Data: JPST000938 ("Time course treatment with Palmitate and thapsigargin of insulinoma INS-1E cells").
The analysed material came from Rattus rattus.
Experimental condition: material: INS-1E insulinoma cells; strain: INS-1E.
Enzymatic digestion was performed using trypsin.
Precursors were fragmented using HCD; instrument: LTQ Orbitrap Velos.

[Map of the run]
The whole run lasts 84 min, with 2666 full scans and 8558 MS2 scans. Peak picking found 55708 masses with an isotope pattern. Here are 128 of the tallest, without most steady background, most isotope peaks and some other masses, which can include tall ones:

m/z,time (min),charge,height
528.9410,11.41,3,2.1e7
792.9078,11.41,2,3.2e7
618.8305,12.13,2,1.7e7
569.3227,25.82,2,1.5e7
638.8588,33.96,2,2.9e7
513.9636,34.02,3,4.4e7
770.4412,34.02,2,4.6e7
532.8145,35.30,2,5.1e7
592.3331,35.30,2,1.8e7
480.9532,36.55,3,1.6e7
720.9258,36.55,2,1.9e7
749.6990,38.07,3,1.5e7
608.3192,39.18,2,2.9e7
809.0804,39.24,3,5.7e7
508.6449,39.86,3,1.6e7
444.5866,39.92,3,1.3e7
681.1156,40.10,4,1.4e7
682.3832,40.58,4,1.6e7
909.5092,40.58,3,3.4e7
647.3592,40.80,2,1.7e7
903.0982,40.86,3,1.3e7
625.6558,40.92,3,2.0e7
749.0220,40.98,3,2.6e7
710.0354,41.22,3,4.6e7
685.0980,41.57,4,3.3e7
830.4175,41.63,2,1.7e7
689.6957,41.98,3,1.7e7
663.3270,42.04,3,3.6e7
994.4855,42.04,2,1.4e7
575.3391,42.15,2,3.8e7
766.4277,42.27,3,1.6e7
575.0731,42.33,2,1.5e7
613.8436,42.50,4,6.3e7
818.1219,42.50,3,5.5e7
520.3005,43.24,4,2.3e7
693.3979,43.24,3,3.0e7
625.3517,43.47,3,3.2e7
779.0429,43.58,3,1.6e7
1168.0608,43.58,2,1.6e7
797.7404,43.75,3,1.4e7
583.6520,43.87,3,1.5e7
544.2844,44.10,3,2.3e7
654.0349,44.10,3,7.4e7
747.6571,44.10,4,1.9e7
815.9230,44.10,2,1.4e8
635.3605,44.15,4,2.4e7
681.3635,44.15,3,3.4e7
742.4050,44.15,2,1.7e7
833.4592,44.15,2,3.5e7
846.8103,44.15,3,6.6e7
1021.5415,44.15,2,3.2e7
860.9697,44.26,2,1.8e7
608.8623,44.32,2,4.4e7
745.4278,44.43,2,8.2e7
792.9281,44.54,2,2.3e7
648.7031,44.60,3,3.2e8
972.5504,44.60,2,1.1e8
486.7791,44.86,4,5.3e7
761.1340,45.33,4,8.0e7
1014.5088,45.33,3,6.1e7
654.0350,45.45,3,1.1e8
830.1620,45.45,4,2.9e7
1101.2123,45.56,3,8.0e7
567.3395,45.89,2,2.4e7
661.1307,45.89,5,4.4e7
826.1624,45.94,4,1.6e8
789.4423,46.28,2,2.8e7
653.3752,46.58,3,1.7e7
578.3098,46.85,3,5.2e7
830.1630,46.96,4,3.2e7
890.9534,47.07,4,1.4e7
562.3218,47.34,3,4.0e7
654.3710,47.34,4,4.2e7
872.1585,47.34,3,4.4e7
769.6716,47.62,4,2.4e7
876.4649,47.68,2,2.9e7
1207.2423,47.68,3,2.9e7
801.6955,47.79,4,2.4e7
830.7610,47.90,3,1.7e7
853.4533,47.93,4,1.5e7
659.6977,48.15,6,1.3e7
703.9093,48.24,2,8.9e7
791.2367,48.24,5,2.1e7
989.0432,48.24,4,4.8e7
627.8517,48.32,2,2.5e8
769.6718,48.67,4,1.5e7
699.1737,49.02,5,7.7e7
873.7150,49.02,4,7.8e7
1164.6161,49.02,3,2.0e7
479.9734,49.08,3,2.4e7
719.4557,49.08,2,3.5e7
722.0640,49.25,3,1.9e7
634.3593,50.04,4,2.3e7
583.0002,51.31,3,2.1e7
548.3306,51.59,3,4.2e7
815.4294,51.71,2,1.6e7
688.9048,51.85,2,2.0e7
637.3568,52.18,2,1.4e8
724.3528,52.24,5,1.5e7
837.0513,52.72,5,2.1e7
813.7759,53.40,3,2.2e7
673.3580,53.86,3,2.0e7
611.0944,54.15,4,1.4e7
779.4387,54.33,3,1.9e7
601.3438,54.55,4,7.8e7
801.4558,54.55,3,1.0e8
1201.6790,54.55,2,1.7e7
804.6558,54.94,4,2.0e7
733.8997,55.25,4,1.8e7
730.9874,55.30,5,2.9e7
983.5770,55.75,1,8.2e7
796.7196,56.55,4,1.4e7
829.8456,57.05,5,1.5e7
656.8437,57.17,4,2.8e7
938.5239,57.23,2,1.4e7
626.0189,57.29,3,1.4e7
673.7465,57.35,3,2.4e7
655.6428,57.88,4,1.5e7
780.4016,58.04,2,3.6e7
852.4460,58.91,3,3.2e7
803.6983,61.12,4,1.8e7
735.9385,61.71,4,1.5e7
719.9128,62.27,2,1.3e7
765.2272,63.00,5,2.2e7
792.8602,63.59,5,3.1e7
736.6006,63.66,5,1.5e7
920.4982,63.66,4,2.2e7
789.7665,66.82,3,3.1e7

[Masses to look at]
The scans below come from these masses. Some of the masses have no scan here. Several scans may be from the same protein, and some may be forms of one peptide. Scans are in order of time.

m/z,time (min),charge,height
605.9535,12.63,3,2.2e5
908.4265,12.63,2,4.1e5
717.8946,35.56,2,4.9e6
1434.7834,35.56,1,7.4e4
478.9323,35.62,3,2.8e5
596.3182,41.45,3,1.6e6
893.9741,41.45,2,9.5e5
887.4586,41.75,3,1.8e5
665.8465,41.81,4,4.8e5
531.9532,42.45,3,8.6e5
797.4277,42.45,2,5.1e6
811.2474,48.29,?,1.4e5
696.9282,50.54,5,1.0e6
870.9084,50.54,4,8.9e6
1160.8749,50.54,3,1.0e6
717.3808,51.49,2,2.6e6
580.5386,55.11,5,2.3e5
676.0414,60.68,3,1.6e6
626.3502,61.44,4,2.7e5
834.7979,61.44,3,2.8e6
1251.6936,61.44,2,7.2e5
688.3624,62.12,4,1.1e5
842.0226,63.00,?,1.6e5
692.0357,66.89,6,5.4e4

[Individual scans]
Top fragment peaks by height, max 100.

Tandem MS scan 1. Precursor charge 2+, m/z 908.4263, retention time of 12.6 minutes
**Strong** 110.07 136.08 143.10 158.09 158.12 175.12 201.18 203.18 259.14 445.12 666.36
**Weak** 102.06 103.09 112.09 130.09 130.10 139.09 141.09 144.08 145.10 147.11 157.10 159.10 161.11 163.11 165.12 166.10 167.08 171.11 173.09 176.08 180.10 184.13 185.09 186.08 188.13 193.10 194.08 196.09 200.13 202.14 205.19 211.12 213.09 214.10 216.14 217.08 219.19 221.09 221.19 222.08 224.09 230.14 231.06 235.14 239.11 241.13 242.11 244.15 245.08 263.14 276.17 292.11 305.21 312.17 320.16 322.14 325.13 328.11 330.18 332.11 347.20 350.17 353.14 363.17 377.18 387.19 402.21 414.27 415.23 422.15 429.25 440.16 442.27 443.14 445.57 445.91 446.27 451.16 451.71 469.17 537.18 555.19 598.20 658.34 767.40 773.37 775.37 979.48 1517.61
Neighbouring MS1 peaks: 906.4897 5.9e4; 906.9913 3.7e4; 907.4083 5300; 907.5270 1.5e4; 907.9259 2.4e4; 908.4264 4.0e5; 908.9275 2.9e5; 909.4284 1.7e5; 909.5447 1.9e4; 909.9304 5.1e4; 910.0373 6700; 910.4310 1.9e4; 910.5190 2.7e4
Assignment: (itraq8)-HTDDEM(ox)TGYVATR
Est. probability: 0.99
Interpreted peaks:
- 110.07: imm(H)
- 175.12: y1
- 136.08: imm(Y)
- 666.36: y6
- 259.14: y2-17
- 158.09: y1-17
- 330.18: y3-17
- 414.27: a1
- 322.14: TGY internal
- 442.27: b1
- 320.16: GYV internal
- 469.17: M(ox)TGY internal
- 276.17: y2
- 767.40: y7
- 112.09: imm(R-17)
- 332.11: TDD internal
- 347.20: y3
- 979.48: y9-64
- 446.27: y4
- 305.21: whole tag
- 773.37: b4
- 102.06: imm(E)
- 429.25: y4-17
- 658.34: b3

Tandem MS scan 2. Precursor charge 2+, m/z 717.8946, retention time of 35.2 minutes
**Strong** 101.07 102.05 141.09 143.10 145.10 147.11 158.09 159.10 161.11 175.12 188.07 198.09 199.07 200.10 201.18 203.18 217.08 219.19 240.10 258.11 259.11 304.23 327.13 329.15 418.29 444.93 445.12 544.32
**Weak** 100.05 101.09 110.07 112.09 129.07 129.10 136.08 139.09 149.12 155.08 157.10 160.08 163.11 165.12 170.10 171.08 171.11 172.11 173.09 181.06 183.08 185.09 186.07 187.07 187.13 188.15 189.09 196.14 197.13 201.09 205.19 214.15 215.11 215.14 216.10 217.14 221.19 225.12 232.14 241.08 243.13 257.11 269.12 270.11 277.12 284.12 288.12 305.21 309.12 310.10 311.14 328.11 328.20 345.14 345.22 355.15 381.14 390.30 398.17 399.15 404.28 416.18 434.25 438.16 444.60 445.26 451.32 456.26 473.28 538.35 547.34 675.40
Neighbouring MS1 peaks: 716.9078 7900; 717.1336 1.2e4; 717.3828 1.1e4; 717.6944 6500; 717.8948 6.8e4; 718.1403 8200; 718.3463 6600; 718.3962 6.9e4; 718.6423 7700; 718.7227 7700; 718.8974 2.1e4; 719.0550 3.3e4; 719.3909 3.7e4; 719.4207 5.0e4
Assignment: (itraq8)-LEQSEAQLGR
Est. probability: 0.99
Interpreted peaks:
- 175.12: y1
- 158.09: y1-17
- 101.07: imm(Q)
- 418.29: b1
- 102.05: imm(E)
- 544.32: y5
- 112.09: imm(R-17)
- 305.21: whole tag
- 215.11: y2-17
- 547.34: b2
- 232.14: y2
- 345.22: y3
- 328.20: y3-17
- 390.30: a1
- 456.26: y4-17
- 675.40: b3
- 473.28: y4

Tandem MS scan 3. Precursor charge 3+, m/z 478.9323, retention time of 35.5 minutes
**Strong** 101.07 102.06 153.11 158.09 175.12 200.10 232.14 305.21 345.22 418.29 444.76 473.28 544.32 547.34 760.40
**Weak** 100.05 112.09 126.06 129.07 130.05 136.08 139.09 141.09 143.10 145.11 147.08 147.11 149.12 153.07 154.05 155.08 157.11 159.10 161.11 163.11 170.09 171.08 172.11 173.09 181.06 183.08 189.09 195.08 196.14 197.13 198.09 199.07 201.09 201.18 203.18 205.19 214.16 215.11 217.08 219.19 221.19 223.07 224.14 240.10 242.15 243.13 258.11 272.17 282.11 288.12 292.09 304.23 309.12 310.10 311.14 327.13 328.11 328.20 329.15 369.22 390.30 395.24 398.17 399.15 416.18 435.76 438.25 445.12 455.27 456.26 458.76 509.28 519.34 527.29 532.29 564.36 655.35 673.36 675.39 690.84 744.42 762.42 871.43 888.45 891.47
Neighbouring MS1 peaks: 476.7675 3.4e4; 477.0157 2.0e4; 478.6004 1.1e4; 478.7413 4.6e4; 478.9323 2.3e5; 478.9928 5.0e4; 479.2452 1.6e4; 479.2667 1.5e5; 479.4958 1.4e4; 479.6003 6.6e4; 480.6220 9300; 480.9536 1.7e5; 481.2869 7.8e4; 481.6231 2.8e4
Same neutral mass as scan 2, at another charge and at about the same time. The peaks in common include that scan's b1, b2, b3, y1, y2, y3, y4 and y5.
Assignment: (itraq8)-LEQSEAQLGR
Est. probability: 0.99
Interpreted peaks:
- 418.29: b1
- 544.32: y5
- 547.34: b2
- 175.12: y1
- 102.06: imm(E)
- 760.40: y7
- 345.22: y3
- 232.14: y2
- 200.10: AQ internal
- 101.07: imm(Q)
- 473.28: y4
- 305.21: whole tag
- 158.09: y1-17
- 673.36: y6
- 215.11: y2-17
- 217.08: SE internal
- 390.30: a1
- 456.26: y4-17
- 328.20: y3-17
- 240.10: EQ-18 internal
- 519.34: a2
- 199.07: SE-18 internal
- 183.08: EA-18 internal
- 311.14: EAQ-18 internal
- 189.09: SE-28 internal
- 655.35: y6-18
- 675.39: b3
- 455.27: y4-18
- 172.11: AQ-28 internal
- 214.16: QL-28 internal
- 112.09: imm(R-17)
- 744.42: b4-18
- 329.15: EAQ internal
- 288.12: SEA internal
- 871.43: y8-17
- 173.09: EA-28 internal
- 416.18: QSEA internal
- 527.29: y5-17
- 157.11: y1-18
- 888.45: y8
- 762.42: b4
- 258.11: EQ internal
- 891.47: b5
- 201.09: EA internal
- 242.15: QL internal

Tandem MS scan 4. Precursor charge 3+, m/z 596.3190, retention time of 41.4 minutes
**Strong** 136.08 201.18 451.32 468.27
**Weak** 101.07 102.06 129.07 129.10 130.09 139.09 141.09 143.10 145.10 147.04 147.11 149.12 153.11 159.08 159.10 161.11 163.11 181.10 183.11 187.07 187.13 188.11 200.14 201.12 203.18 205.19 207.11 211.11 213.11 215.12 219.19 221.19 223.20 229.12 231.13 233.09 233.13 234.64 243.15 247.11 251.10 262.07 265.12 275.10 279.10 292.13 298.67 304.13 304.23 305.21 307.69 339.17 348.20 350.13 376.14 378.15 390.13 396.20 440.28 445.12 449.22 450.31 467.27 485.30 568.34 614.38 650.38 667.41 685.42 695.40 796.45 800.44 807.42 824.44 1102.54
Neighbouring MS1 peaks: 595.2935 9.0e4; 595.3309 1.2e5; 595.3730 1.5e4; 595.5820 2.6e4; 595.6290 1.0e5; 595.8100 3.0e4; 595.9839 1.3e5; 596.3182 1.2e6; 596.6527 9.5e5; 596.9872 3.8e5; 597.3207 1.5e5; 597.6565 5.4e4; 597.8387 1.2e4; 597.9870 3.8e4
Assignment: (itraq8)-YQVEYDAYK(itraq8)
Est. probability: 0.99
Interpreted peaks:
- 136.08: imm(Y)
- 468.27: b1
- 451.32: y1
- 695.40: b3
- 824.44: b4
- 614.38: y2
- 440.28: a1
- 305.21: whole tag
- 568.34: a2
- 279.10: YD internal
- 102.06: imm(E)
- 101.07: imm(Q)
- 667.41: a3
- 685.42: y3
- 229.12: VE internal
- 1102.54: b6
- 201.12: VE-28 internal
- 251.10: YD-28 internal
- 796.45: a4
- 800.44: y4
- 211.11: VE-18 internal
- 159.08: DA-28 internal
- 350.13: YDA internal
- 307.69: y2^2
- 187.07: DA internal
- 807.42: b4-17

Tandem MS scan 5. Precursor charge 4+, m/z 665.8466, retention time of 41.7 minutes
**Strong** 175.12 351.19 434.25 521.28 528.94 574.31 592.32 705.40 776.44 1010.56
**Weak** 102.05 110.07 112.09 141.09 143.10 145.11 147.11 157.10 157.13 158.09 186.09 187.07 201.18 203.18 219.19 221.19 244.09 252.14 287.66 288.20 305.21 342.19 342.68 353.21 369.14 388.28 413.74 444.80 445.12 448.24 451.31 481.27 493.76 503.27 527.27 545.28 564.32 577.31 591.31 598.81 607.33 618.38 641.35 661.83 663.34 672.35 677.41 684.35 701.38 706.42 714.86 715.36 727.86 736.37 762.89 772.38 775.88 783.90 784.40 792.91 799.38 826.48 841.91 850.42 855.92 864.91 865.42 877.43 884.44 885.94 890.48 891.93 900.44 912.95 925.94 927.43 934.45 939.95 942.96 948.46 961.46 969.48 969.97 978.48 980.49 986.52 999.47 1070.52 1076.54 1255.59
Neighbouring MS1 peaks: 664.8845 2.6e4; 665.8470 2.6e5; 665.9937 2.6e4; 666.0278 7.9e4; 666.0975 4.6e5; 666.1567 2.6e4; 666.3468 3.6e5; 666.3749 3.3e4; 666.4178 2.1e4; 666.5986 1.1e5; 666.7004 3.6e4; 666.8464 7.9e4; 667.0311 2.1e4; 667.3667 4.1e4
Assignment: (itraq8)-ESALANADLEEIRQDQGQGRR
Est. probability: 0.99
Interpreted peaks:
- 592.32: b3
- 175.12: y1
- 705.40: b4
- 351.19: y6^2
- 434.25: b1
- 521.28: b2
- 776.44: b5
- 528.94: y13^3
- 574.31: b3-18
- 503.27: b2-18
- 187.07: AD internal
- 792.91: y13^2
- 186.09: AN internal
- 934.45: y16-17^2
- 784.40: y13-17^2
- 342.68: y6-17^2
- 564.32: a3
- 701.38: y6
- 305.21: whole tag
- 706.42: b4 13C
- 969.97: y17-17^2
- 841.91: y14-17^2
- 850.42: y14^2
- 877.43: y15-17^2
- 727.86: y12-17^2
- 978.48: y17^2
- 684.35: y6-17
- 890.48: b6
- 663.34: y11-17^2
- 942.96: y16^2
- 342.19: QGR internal
- 158.09: y1-17
- 244.09: QD internal
- 885.94: y15^2
- 1076.54: b8
- 677.41: a4
- 102.05: imm(E)
- 607.33: y10^2
- 598.81: y10-17^2
- 736.37: y12^2
- 783.90: y13-18^2
- 448.24: y11^3
- 112.09: imm(R-17)
- 980.49: b15^2
- 927.43: y8-17
- 969.48: y17-18^2
- 799.38: y7-17

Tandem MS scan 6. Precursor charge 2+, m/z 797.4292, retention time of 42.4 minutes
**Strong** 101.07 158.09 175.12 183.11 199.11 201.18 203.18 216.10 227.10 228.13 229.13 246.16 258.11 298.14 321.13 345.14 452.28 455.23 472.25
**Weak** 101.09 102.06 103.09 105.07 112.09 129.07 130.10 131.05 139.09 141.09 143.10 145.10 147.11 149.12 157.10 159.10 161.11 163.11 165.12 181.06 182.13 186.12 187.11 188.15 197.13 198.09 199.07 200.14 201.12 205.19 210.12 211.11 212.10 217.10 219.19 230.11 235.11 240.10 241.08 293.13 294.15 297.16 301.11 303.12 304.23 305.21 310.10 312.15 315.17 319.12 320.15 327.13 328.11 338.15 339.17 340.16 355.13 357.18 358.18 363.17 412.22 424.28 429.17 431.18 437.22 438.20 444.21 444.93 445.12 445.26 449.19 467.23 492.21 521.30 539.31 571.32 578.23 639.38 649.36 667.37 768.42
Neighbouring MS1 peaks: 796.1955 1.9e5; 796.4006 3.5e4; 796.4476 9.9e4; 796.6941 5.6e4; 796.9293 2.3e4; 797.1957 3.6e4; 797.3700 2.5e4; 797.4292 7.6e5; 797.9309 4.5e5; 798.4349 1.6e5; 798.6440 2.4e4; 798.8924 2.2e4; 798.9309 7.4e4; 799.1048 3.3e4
Assignment: (itraq8)-FSQEVQVPEAR
Est. probability: 0.99
Interpreted peaks:
- 246.16: y2
- 175.12: y1
- 158.09: y1-17
- 101.07: imm(Q)
- 455.23: y4-17
- 345.14: SQE internal
- 452.28: b1
- 472.25: y4
- 298.14: PEA internal
- 229.13: y2-17
- 339.17: QEV-18 internal
- 357.18: QEV internal
- 424.28: a1
- 112.09: imm(R-17)
- 667.37: b3
- 102.06: imm(E)
- 521.30: b2-18
- 539.31: b2
- 571.32: y5
- 305.21: whole tag
- 444.21: SQEV internal
- 358.18: y3-17
- 327.13: SQE-18 internal
- 649.36: b3-18
- 639.38: a3

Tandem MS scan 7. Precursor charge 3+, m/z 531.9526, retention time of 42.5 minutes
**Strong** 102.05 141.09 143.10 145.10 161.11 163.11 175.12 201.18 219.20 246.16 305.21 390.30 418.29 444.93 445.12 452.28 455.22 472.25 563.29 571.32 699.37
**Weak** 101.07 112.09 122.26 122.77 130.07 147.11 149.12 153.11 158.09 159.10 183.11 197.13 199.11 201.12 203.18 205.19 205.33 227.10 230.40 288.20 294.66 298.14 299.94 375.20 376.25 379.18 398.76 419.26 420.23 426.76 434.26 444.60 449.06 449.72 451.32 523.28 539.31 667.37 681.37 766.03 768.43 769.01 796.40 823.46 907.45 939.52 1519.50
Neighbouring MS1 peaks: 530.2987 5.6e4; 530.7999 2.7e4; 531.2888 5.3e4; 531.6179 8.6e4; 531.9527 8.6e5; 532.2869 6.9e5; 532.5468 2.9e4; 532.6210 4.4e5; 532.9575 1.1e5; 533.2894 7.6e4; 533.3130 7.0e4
Same neutral mass as scan 6, in a different charge state and at about the same time. The peaks in common include scan 6's b1, b2, b3, y1, y2, y4 and y5.
Assignment: (itraq8)-FSQEVQVPEAR
Est. probability: 0.99
Interpreted peaks:
- 175.12: y1
- 246.16: y2
- 472.25: y4
- 305.21: whole tag
- 699.37: y6
- 452.28: b1
- 571.32: y5
- 455.22: y4-17
- 102.05: imm(E)
- 101.07: imm(Q)
- 667.37: b3
- 796.40: b4
- 375.20: y3
- 681.37: y6-18
- 298.14: PEA internal
- 539.31: b2
- 158.09: y1-17
- 112.09: imm(R-17)

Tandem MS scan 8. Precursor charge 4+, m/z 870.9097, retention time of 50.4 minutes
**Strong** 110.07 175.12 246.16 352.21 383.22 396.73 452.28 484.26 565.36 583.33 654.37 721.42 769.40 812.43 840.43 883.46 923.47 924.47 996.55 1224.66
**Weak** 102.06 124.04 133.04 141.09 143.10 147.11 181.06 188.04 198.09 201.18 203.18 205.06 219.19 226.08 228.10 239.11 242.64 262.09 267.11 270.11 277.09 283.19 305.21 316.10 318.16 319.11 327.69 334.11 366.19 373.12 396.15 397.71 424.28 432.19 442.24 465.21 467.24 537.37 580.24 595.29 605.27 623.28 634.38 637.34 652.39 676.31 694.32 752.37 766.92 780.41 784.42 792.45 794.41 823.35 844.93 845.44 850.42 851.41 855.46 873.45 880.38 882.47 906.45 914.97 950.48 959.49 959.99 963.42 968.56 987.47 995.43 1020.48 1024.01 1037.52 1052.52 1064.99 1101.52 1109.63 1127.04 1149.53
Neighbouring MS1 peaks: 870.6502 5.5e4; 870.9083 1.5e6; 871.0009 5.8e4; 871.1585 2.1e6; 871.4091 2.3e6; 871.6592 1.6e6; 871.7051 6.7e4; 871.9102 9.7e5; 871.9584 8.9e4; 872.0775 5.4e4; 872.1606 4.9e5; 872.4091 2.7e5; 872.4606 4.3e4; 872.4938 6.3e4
Assignment: (itraq8)-FLSC(cam)ALIDPTHEGTAEGM(ox)ENM(ox)ADAVTHAR
Est. probability: 0.99
Interpreted peaks:
- 654.37: y6
- 769.40: y7
- 484.26: y4
- 883.46: b5
- 840.43: y8
- 452.28: b1
- 996.55: b6
- 1224.66: b8
- 110.07: imm(H)
- 383.22: y3
- 583.33: y5
- 565.36: b2
- 175.12: y1
- 246.16: y2
- 812.43: b4
- 923.47: y9-64
- 1109.63: b7
- 652.39: b3
- 1052.52: b17^2
- 1037.52: y10-64
- 239.11: TH internal
- 424.28: a1
- 914.97: b14-18^2
- 634.38: b3-18
- 987.47: y9
- 267.11: HE internal
- 845.44: b12^2 13C
- 465.21: PTHE internal
- 855.46: a5
- 467.24: y4-17
- 1024.01: b16^2
- 262.09: NM(ox) internal
- 752.37: y7-17
- 844.93: b12^2
- 334.11: EGM(ox) internal
- 133.04: imm(C(cam))
- 366.19: y3-17
- 1101.52: y10
- 959.99: b15^2 13C
- 205.06: GM(ox) internal
- 305.21: whole tag
- 950.48: b15-18^2
- 432.19: LSC(cam)A internal
- 319.11: SC(cam)A internal
- 968.56: a6
- 873.45: b13^2
- 794.41: b4-18
- 637.34: y6-17
- 537.37: a2
- 242.64: y4^2
- 327.69: y6^2
- 780.41: b11^2
- 784.42: a4
- 316.10: EGM(ox)-18 internal
- 623.28: PTHEGT internal
- 959.49: b15^2
- 102.06: imm(E)
- 277.09: M(ox)E internal

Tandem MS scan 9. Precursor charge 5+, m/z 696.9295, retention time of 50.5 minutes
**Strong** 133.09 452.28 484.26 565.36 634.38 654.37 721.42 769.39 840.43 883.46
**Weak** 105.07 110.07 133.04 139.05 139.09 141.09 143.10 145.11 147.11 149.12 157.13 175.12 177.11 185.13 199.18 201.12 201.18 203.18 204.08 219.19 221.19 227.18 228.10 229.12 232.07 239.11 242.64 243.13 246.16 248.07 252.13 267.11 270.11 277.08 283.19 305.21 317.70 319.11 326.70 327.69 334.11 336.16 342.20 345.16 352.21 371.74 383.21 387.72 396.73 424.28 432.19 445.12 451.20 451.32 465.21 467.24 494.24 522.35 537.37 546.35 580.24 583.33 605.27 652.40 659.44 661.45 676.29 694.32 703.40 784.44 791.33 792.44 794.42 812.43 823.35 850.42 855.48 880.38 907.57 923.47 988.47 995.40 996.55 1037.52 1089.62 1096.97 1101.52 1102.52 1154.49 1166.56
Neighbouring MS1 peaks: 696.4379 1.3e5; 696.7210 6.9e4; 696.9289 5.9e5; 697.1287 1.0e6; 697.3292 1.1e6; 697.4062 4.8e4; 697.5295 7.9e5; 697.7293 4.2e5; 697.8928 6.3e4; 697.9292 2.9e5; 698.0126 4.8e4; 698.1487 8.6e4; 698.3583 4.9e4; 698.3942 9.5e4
Same neutral mass as scan 8, at another charge and at about the same time. Recurring here: scan 8's y4, y4^2, y5, y6, y6^2, y7, y8 and y10.
Assignment: (itraq8)-FLSC(cam)ALIDPTHEGTAEGM(ox)ENM(ox)ADAVTHAR
Est. probability: 0.99
Interpreted peaks:
- 452.28: b1
- 484.26: y4
- 565.36: b2
- 654.37: y6
- 769.39: y7
- 840.43: y8
- 883.46: b5
- 634.38: b3-18
- 133.04: imm(C(cam))
- 583.33: y5
- 175.12: y1
- 383.21: y3
- 199.18: LI-28 internal
- 652.40: b3
- 110.07: imm(H)
- 812.43: b4
- 345.16: C(cam)AL internal
- 424.28: a1
- 246.16: y2
- 157.13: AL-28 internal
- 996.55: b6
- 232.07: C(cam)A internal
- 923.47: y9-64
- 305.21: whole tag
- 319.11: SC(cam)A internal
- 204.08: C(cam)A-28 internal
- 1037.52: y10-64
- 794.42: b4-18
- 494.24: y9^2
- 185.13: AL internal
- 537.37: a2
- 465.21: PTHE internal
- 242.64: y4^2
- 201.12: LS internal
- 334.11: EGM(ox) internal
- 432.19: LSC(cam)A internal
- 855.48: a5
- 229.12: ID internal
- 327.69: y6^2
- 1102.52: y10 13C
- 239.11: TH internal
- 1166.56: y11-64
- 784.44: a4
- 1101.52: y10
- 248.07: SC(cam) internal
- 267.11: HE internal
- 451.20: DPTH internal
- 227.18: LI internal
- 791.33: y22^3
- 336.16: PTH internal
- 467.24: y4-17
- 277.08: M(ox)E internal
- 342.20: LID internal
- 243.13: y4^2 13C

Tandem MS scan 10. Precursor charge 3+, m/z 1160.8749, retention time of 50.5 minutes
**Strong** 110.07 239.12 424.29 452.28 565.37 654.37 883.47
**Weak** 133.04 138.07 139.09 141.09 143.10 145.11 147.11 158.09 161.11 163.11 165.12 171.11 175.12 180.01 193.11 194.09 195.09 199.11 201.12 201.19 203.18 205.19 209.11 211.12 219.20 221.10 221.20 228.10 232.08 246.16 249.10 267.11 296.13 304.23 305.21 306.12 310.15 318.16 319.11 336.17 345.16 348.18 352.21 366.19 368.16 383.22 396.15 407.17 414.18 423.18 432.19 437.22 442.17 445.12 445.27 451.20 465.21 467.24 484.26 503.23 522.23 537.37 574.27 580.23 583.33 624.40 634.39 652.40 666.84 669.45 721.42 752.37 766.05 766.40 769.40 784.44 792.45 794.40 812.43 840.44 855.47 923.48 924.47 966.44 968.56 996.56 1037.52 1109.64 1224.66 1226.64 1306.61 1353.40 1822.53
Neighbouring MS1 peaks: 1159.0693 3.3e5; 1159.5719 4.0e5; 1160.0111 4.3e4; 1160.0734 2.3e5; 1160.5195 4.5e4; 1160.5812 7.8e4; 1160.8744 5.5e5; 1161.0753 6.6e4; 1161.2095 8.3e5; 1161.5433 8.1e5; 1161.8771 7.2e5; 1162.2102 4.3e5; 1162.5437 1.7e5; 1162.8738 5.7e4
Same neutral mass as scan 8, in a different charge state and at about the same time. Recurring here: that scan's y1, y2, y3, y4, y5, y6, y7 and y8.
Assignment: (itraq8)-FLSC(cam)ALIDPTHEGTAEGM(ox)ENM(ox)ADAVTHAR
Est. probability: 0.99
Interpreted peaks:
- 110.07: imm(H)
- 452.28: b1
- 654.37: y6
- 883.47: b5
- 565.37: b2
- 424.29: a1
- 239.12: TH internal
- 175.12: y1
- 383.22: y3
- 484.26: y4
- 996.56: b6
- 267.11: HE internal
- 246.16: y2
- 537.37: a2
- 1224.66: b8
- 249.10: HE-18 internal
- 812.43: b4
- 319.11: SC(cam)A internal
- 1109.64: b7
- 221.10: TH-18 internal
- 467.24: y4-17
- 652.40: b3
- 634.39: b3-18
- 318.16: PTH-18 internal
- 305.21: whole tag
- 769.40: y7
- 366.19: y3-17
- 840.44: y8
- 784.44: a4
- 345.16: C(cam)AL internal
- 432.19: LSC(cam)A internal
- 465.21: PTHE internal
- 968.56: a6
- 923.48: y9-64
- 1037.52: y10-64
- 855.47: a5
- 583.33: y5
- 133.04: imm(C(cam))
- 522.23: PTHEG internal
- 368.16: THE internal
- 232.08: C(cam)A internal
- 209.11: HA internal
- 211.12: TH-28 internal
- 199.11: PT internal
- 171.11: AV internal
- 310.15: THA internal
- 158.09: y1-17
- 336.17: PTH internal
- 201.12: LS internal
- 752.37: y7-17

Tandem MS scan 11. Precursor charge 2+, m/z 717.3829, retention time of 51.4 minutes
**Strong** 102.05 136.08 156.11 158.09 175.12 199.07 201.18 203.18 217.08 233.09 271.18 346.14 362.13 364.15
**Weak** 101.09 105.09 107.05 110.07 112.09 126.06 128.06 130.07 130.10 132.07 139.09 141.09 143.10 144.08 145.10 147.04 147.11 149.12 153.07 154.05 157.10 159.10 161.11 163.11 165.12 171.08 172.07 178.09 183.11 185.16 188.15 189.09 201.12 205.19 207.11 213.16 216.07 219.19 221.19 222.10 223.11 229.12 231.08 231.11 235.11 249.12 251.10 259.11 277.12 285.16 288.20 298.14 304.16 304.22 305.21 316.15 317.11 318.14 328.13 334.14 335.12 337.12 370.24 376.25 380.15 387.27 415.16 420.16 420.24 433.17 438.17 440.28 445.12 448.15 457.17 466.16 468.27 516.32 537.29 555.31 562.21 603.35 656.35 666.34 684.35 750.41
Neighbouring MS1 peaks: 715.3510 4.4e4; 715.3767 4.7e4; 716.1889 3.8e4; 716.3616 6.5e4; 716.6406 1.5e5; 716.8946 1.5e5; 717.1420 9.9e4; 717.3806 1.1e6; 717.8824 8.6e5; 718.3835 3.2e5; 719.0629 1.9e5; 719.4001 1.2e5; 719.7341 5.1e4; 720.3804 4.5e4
Assignment: (itraq8)-YSEFSEVLR
Est. probability: 0.99
Interpreted peaks:
- 175.12: y1
- 136.08: imm(Y)
- 158.09: y1-17
- 346.14: SEF-18 internal
- 102.05: imm(E)
- 271.18: y2-17
- 364.15: SEF internal
- 468.27: b1
- 387.27: y3
- 112.09: imm(R-17)
- 684.35: b3
- 316.15: SEV internal
- 288.20: y2
- 440.28: a1
- 603.35: y5
- 537.29: b2-18
- 555.31: b2
- 298.14: SEV-18 internal
- 750.41: y6
- 656.35: a3
- 305.21: whole tag
- 666.34: b3-18
- 370.24: y3-17
- 516.32: y4

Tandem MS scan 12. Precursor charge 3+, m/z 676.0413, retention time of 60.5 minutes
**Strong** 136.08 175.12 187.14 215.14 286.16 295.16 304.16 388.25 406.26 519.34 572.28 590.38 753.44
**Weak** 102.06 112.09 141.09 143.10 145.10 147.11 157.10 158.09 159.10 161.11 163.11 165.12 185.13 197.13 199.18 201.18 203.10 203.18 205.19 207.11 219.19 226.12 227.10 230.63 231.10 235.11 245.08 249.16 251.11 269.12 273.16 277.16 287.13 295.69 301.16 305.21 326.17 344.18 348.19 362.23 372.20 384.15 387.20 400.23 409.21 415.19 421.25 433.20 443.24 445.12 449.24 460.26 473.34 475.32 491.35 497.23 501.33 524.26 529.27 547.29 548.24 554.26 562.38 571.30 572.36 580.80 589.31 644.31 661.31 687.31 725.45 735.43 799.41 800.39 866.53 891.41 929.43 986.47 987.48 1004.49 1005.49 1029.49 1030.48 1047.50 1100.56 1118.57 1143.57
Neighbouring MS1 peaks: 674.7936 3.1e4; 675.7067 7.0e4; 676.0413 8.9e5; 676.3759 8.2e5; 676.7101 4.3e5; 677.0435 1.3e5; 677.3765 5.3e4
Assignment: (itraq8)-TLAYIITELDERER
Est. probability: 0.99
Interpreted peaks:
- 590.38: b3
- 136.08: imm(Y)
- 753.44: b4
- 519.34: b2
- 175.12: y1
- 295.16: y4^2
- 215.14: IT internal
- 406.26: b1
- 187.14: IT-28 internal
- 304.16: y2
- 572.28: y4-17
- 589.31: y4
- 230.63: y3^2
- 725.45: a4
- 1030.48: y8-17
- 235.11: AY internal
- 249.16: YI-28 internal
- 501.33: b2-18
- 866.53: b5
- 572.36: b3-18
- 112.09: imm(R-17)
- 687.31: y5-17
- 348.19: LAY internal
- 562.38: a3
- 491.35: a2
- 207.11: AY-28 internal
- 231.10: TE internal
- 800.39: y6-17
- 443.24: y3-17
- 409.21: y6^2
- 1143.57: y9-17
- 415.19: ERE internal
- 197.13: IT-18 internal
- 929.43: y7-17
- 524.26: y8^2
- 277.16: YI internal
- 460.26: y3
- 571.30: y4-18
- 102.06: imm(E)
- 580.80: y9^2
- 1047.50: y8
- 185.13: LA internal
- 158.09: y1-17
- 203.10: TE-28 internal
- 245.08: DE internal
- 799.41: y6-18
- 1029.49: y8-18
- 735.43: b4-18
- 344.18: ITE internal
- 305.21: whole tag
- 287.13: y2-17
- 326.17: ITE-18 internal

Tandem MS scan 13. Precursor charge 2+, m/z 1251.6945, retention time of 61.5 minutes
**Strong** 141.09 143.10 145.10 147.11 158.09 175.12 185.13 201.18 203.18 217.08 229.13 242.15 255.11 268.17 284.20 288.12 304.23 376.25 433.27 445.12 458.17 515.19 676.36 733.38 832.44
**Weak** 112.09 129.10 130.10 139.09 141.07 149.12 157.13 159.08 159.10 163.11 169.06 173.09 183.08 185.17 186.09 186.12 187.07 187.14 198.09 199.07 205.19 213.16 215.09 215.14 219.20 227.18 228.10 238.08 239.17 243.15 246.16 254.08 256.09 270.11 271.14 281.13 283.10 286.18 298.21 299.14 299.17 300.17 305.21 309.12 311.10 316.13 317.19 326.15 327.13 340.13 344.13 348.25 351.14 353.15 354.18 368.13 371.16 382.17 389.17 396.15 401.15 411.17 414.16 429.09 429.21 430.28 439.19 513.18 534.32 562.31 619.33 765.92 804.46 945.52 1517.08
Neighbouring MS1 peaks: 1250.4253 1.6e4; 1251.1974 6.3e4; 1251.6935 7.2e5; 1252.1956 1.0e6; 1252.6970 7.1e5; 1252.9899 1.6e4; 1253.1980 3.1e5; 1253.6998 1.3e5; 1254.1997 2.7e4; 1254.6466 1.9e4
Assignment: (itraq8)-AGEGGGVIQGSASEATLVALLAAR
Est. probability: 0.99
Interpreted peaks:
- 376.25: b1
- 175.12: y1
- 733.38: b6
- 158.09: y1-17
- 433.27: b2
- 832.44: b7
- 288.12: ASE internal
- 268.17: ATL-18 internal
- 676.36: b5
- 229.13: y2-17
- 284.20: LVA internal
- 562.31: b3
- 534.32: a3
- 270.11: ASE-18 internal
- 348.25: a1
- 271.14: GGGV internal
- 305.21: whole tag
- 619.33: b4
- 804.46: a7
- 112.09: imm(R-17)
- 300.17: y3-17
- 298.21: ALL internal
- 945.52: b8
- 246.16: y2
- 317.19: y3
- 286.18: ATL internal
- 430.28: y4
- 389.17: SEAT internal
- 299.17: IQG internal

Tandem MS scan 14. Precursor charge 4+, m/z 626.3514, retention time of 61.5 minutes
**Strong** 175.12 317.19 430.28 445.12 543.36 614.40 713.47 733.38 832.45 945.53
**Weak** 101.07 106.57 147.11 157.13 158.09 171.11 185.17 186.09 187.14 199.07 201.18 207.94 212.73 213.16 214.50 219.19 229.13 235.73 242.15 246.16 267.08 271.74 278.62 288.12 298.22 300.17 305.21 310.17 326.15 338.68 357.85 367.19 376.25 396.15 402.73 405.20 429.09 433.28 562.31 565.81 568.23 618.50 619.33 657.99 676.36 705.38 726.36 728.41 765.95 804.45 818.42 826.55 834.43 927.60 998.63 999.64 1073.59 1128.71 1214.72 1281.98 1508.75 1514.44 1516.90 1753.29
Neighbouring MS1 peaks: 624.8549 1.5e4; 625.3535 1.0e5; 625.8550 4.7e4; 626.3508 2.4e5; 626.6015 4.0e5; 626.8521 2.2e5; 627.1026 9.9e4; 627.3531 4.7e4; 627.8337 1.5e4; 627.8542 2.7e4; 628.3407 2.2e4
The same neutral mass as scan 13, in a different charge state and at about the same time. Recurring here: that scan's b5, b6, b7, b8, y1, y2, y3 and y4.
Assignment: (itraq8)-AGEGGGVIQGSASEATLVALLAAR
Est. probability: 0.99
Interpreted peaks:
- 832.45: b7
- 733.38: b6
- 614.40: y6
- 713.47: y7
- 430.28: y4
- 543.36: y5
- 945.53: b8
- 175.12: y1
- 317.19: y3
- 242.15: IQ internal
- 804.45: a7
- 376.25: b1
- 562.31: b3
- 826.55: y8
- 927.60: y9
- 999.64: y10 13C
- 246.16: y2
- 676.36: b5
- 998.63: y10
- 229.13: y2-17
- 186.09: QG internal
- 288.12: ASE internal
- 101.07: imm(Q)
- 705.38: a6
- 1214.72: y12
- 1073.59: b9
- 158.09: y1-17
- 433.28: b2
- 300.17: y3-17
- 171.11: VA internal
- 298.22: ALL internal
- 619.33: b4
- 185.17: VI-28 internal
- 213.16: VI internal

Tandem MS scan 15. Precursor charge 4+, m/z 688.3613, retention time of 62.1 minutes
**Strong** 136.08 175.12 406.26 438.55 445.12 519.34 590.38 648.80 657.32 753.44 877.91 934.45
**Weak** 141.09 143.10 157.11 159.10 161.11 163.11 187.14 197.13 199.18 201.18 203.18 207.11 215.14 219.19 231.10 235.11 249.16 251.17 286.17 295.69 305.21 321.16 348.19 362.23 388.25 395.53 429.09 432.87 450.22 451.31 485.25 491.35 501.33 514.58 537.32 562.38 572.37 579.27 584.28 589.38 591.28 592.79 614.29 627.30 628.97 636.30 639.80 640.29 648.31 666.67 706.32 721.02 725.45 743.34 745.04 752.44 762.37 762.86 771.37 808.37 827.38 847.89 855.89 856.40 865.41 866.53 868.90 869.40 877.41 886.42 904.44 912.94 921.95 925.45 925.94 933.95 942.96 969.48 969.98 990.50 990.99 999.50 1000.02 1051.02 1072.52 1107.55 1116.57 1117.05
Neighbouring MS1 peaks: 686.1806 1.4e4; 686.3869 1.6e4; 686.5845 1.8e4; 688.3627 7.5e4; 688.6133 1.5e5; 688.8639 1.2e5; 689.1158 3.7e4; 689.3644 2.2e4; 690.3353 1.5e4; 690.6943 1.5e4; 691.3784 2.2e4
Against scan 12, the neutral mass is about 724.31 Da heavier. Recurring here: that scan's b1, b2, b3, b4, b5 and y1. Moved by the same mass, divided by the ion's charge: that scan's y3^2 to 592.79 (y8^2 here), y4^2 to 657.32 (y9^2 here), y6^2 to 771.37 (y11^2 here), y8^2 to 886.42 (y13^2 here), y9^2 to 942.96 (y14^2 here).
Assignment: (itraq8)-TLAYIITELDEREREEFYR
Est. probability: 0.99
Interpreted peaks:
- 590.38: b3
- 136.08: imm(Y)
- 753.44: b4
- 519.34: b2
- 438.55: y9^3
- 175.12: y1
- 877.91: y13-17^2
- 934.45: y14-17^2
- 657.32: y9^2
- 406.26: b1
- 648.80: y9-17^2
- 866.53: b5
- 485.25: y3
- 877.41: y13-18^2
- 933.95: y14-18^2
- 395.53: y8^3
- 187.14: IT-28 internal
- 725.45: a4
- 886.42: y13^2
- 942.96: y14^2
- 614.29: y4
- 990.99: y15-17^2
- 215.14: IT internal
- 827.38: y12-17^2
- 762.86: y11-17^2
- 501.33: b2-18
- 743.34: y5
- 514.58: y11^3
- 592.79: y8^2
- 562.38: a3
- 628.97: y14^3
- 572.37: b3-18
- 491.35: a2
- 648.31: y9-18^2
- 591.28: y13^3
- 762.37: y11-18^2
- 450.22: y6^2
- 706.32: y10-17^2
- 666.67: y15^3
- 305.21: whole tag
- 999.50: y15^2
- 1072.52: y16-17^2
- 197.13: IT-18 internal
- 348.19: LAY internal
- 231.10: TE internal
- 721.02: y16^3
- 584.28: y8-17^2
- 990.50: y15-18^2
- 235.11: AY internal
- 771.37: y11^2
- 157.11: y1-18
- 207.11: AY-28 internal
- 321.16: y2-17
- 1107.55: y17-18^2

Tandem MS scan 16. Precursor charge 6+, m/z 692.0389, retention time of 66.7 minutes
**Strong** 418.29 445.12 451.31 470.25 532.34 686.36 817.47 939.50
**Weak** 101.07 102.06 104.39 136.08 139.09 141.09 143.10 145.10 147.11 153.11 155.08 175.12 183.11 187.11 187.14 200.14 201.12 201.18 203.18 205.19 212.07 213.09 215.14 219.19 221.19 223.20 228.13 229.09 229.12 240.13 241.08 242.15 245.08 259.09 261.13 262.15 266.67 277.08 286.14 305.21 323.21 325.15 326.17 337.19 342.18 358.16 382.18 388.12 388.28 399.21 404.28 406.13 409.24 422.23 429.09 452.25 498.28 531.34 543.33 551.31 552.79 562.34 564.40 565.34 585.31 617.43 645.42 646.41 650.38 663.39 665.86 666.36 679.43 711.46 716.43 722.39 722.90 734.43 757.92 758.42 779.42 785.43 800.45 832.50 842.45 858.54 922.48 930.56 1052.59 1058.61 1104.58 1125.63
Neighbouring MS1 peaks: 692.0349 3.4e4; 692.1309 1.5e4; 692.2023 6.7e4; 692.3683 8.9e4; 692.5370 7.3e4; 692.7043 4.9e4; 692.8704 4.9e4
Assignment: (itraq8)-LNIGDLQATK(itraq8)ETIEDVEEM(ox)LNNLPGVTSVHSR
Est. probability: 0.90
Interpreted peaks:
- 939.50: y9
- 532.34: b2
- 817.47: b5
- 470.25: y9^2
- 418.29: b1
- 686.36: y6
- 842.45: y8
- 155.08: PG internal
- 585.31: y5
- 305.21: whole tag
- 645.42: b3
- 388.12: EEM(ox)-18 internal
- 228.13: NI internal
- 229.09: NN internal
- 930.56: b6
- 102.06: imm(E)
- 342.18: LNN internal
- 200.14: NI-28 internal
- 399.21: y3
- 229.12: DL internal
- 187.14: TI-28 internal
- 201.12: VT internal
- 286.14: IGD internal
- 406.13: EEM(ox) internal
- 922.48: y9-17
- 785.43: y7
- 101.07: imm(Q)
- 175.12: y1
- 663.39: TK(itraq8)E internal
- 242.15: LQ internal
- 187.11: SV internal
- 498.28: y4
- 245.08: ED internal
- 358.16: IED internal
- 215.14: TI internal
- 262.15: y2
- 183.11: VT-18 internal
- 800.45: b5-17
- 1058.61: b7
- 241.08: EE-18 internal
- 259.09: EE internal
- 734.43: ATK(itraq8)E internal
- 617.43: a3
- 1125.63: b15^2
- 277.08: EM(ox) internal
- 1052.59: y10
- 382.18: y3-17
- 261.13: M(ox)L internal

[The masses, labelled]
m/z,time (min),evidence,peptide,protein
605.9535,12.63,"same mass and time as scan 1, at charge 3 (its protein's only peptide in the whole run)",(itraq8)-HTDDEM(ox)TGYVATR,Mapk14 (rests on one peptide)
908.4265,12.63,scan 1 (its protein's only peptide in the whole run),(itraq8)-HTDDEM(ox)TGYVATR,Mapk14 (rests on one peptide)
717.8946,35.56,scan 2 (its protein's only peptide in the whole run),(itraq8)-LEQSEAQLGR,Cops5 (rests on one peptide)
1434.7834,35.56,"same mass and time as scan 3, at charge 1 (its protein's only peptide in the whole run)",(itraq8)-LEQSEAQLGR,Cops5 (rests on one peptide)
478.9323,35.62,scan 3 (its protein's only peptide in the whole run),(itraq8)-LEQSEAQLGR,Cops5 (rests on one peptide)
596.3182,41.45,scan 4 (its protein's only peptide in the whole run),(itraq8)-YQVEYDAYK(itraq8),Tmem11 (rests on one peptide)
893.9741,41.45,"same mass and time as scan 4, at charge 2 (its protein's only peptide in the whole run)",(itraq8)-YQVEYDAYK(itraq8),Tmem11 (rests on one peptide)
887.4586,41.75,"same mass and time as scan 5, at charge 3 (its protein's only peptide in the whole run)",(itraq8)-ESALANADLEEIRQDQGQGRR,Rbm34 (rests on one peptide)
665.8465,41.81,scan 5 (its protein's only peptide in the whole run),(itraq8)-ESALANADLEEIRQDQGQGRR,Rbm34 (rests on one peptide)
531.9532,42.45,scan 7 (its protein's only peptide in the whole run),(itraq8)-FSQEVQVPEAR,Rrm2b (rests on one peptide)
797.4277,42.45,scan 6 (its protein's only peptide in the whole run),(itraq8)-FSQEVQVPEAR,Rrm2b (rests on one peptide)
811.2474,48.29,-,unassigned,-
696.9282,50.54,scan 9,(itraq8)-FLSC(cam)ALIDPTHEGTAEGM(ox)ENM(ox)ADAVTHAR,Gbf1
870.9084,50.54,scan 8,(itraq8)-FLSC(cam)ALIDPTHEGTAEGM(ox)ENM(ox)ADAVTHAR,Gbf1
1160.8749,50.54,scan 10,(itraq8)-FLSC(cam)ALIDPTHEGTAEGM(ox)ENM(ox)ADAVTHAR,Gbf1
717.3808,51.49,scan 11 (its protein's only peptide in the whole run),(itraq8)-YSEFSEVLR,Ghr (rests on one peptide)
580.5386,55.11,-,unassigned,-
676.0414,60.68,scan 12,(itraq8)-TLAYIITELDERER,Atp6v1d
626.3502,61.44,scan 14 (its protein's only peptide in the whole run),(itraq8)-AGEGGGVIQGSASEATLVALLAAR,Ddc (rests on one peptide)
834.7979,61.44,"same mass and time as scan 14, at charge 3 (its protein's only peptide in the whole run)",(itraq8)-AGEGGGVIQGSASEATLVALLAAR,Ddc (rests on one peptide)
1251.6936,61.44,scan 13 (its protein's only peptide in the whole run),(itraq8)-AGEGGGVIQGSASEATLVALLAAR,Ddc (rests on one peptide)
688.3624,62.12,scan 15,(itraq8)-TLAYIITELDEREREEFYR,Atp6v1d
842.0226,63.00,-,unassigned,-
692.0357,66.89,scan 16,(itraq8)-LNIGDLQATK(itraq8)ETIEDVEEM(ox)LNNLPGVTSVHSR,Psmd13

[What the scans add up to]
- Scans 12 and 15: 2 peptides of V-type proton ATPase subunit D (Atp6v1d, A0A8I6A161, Rattus norvegicus). These scans cover residues 183-201 of its 247 residues.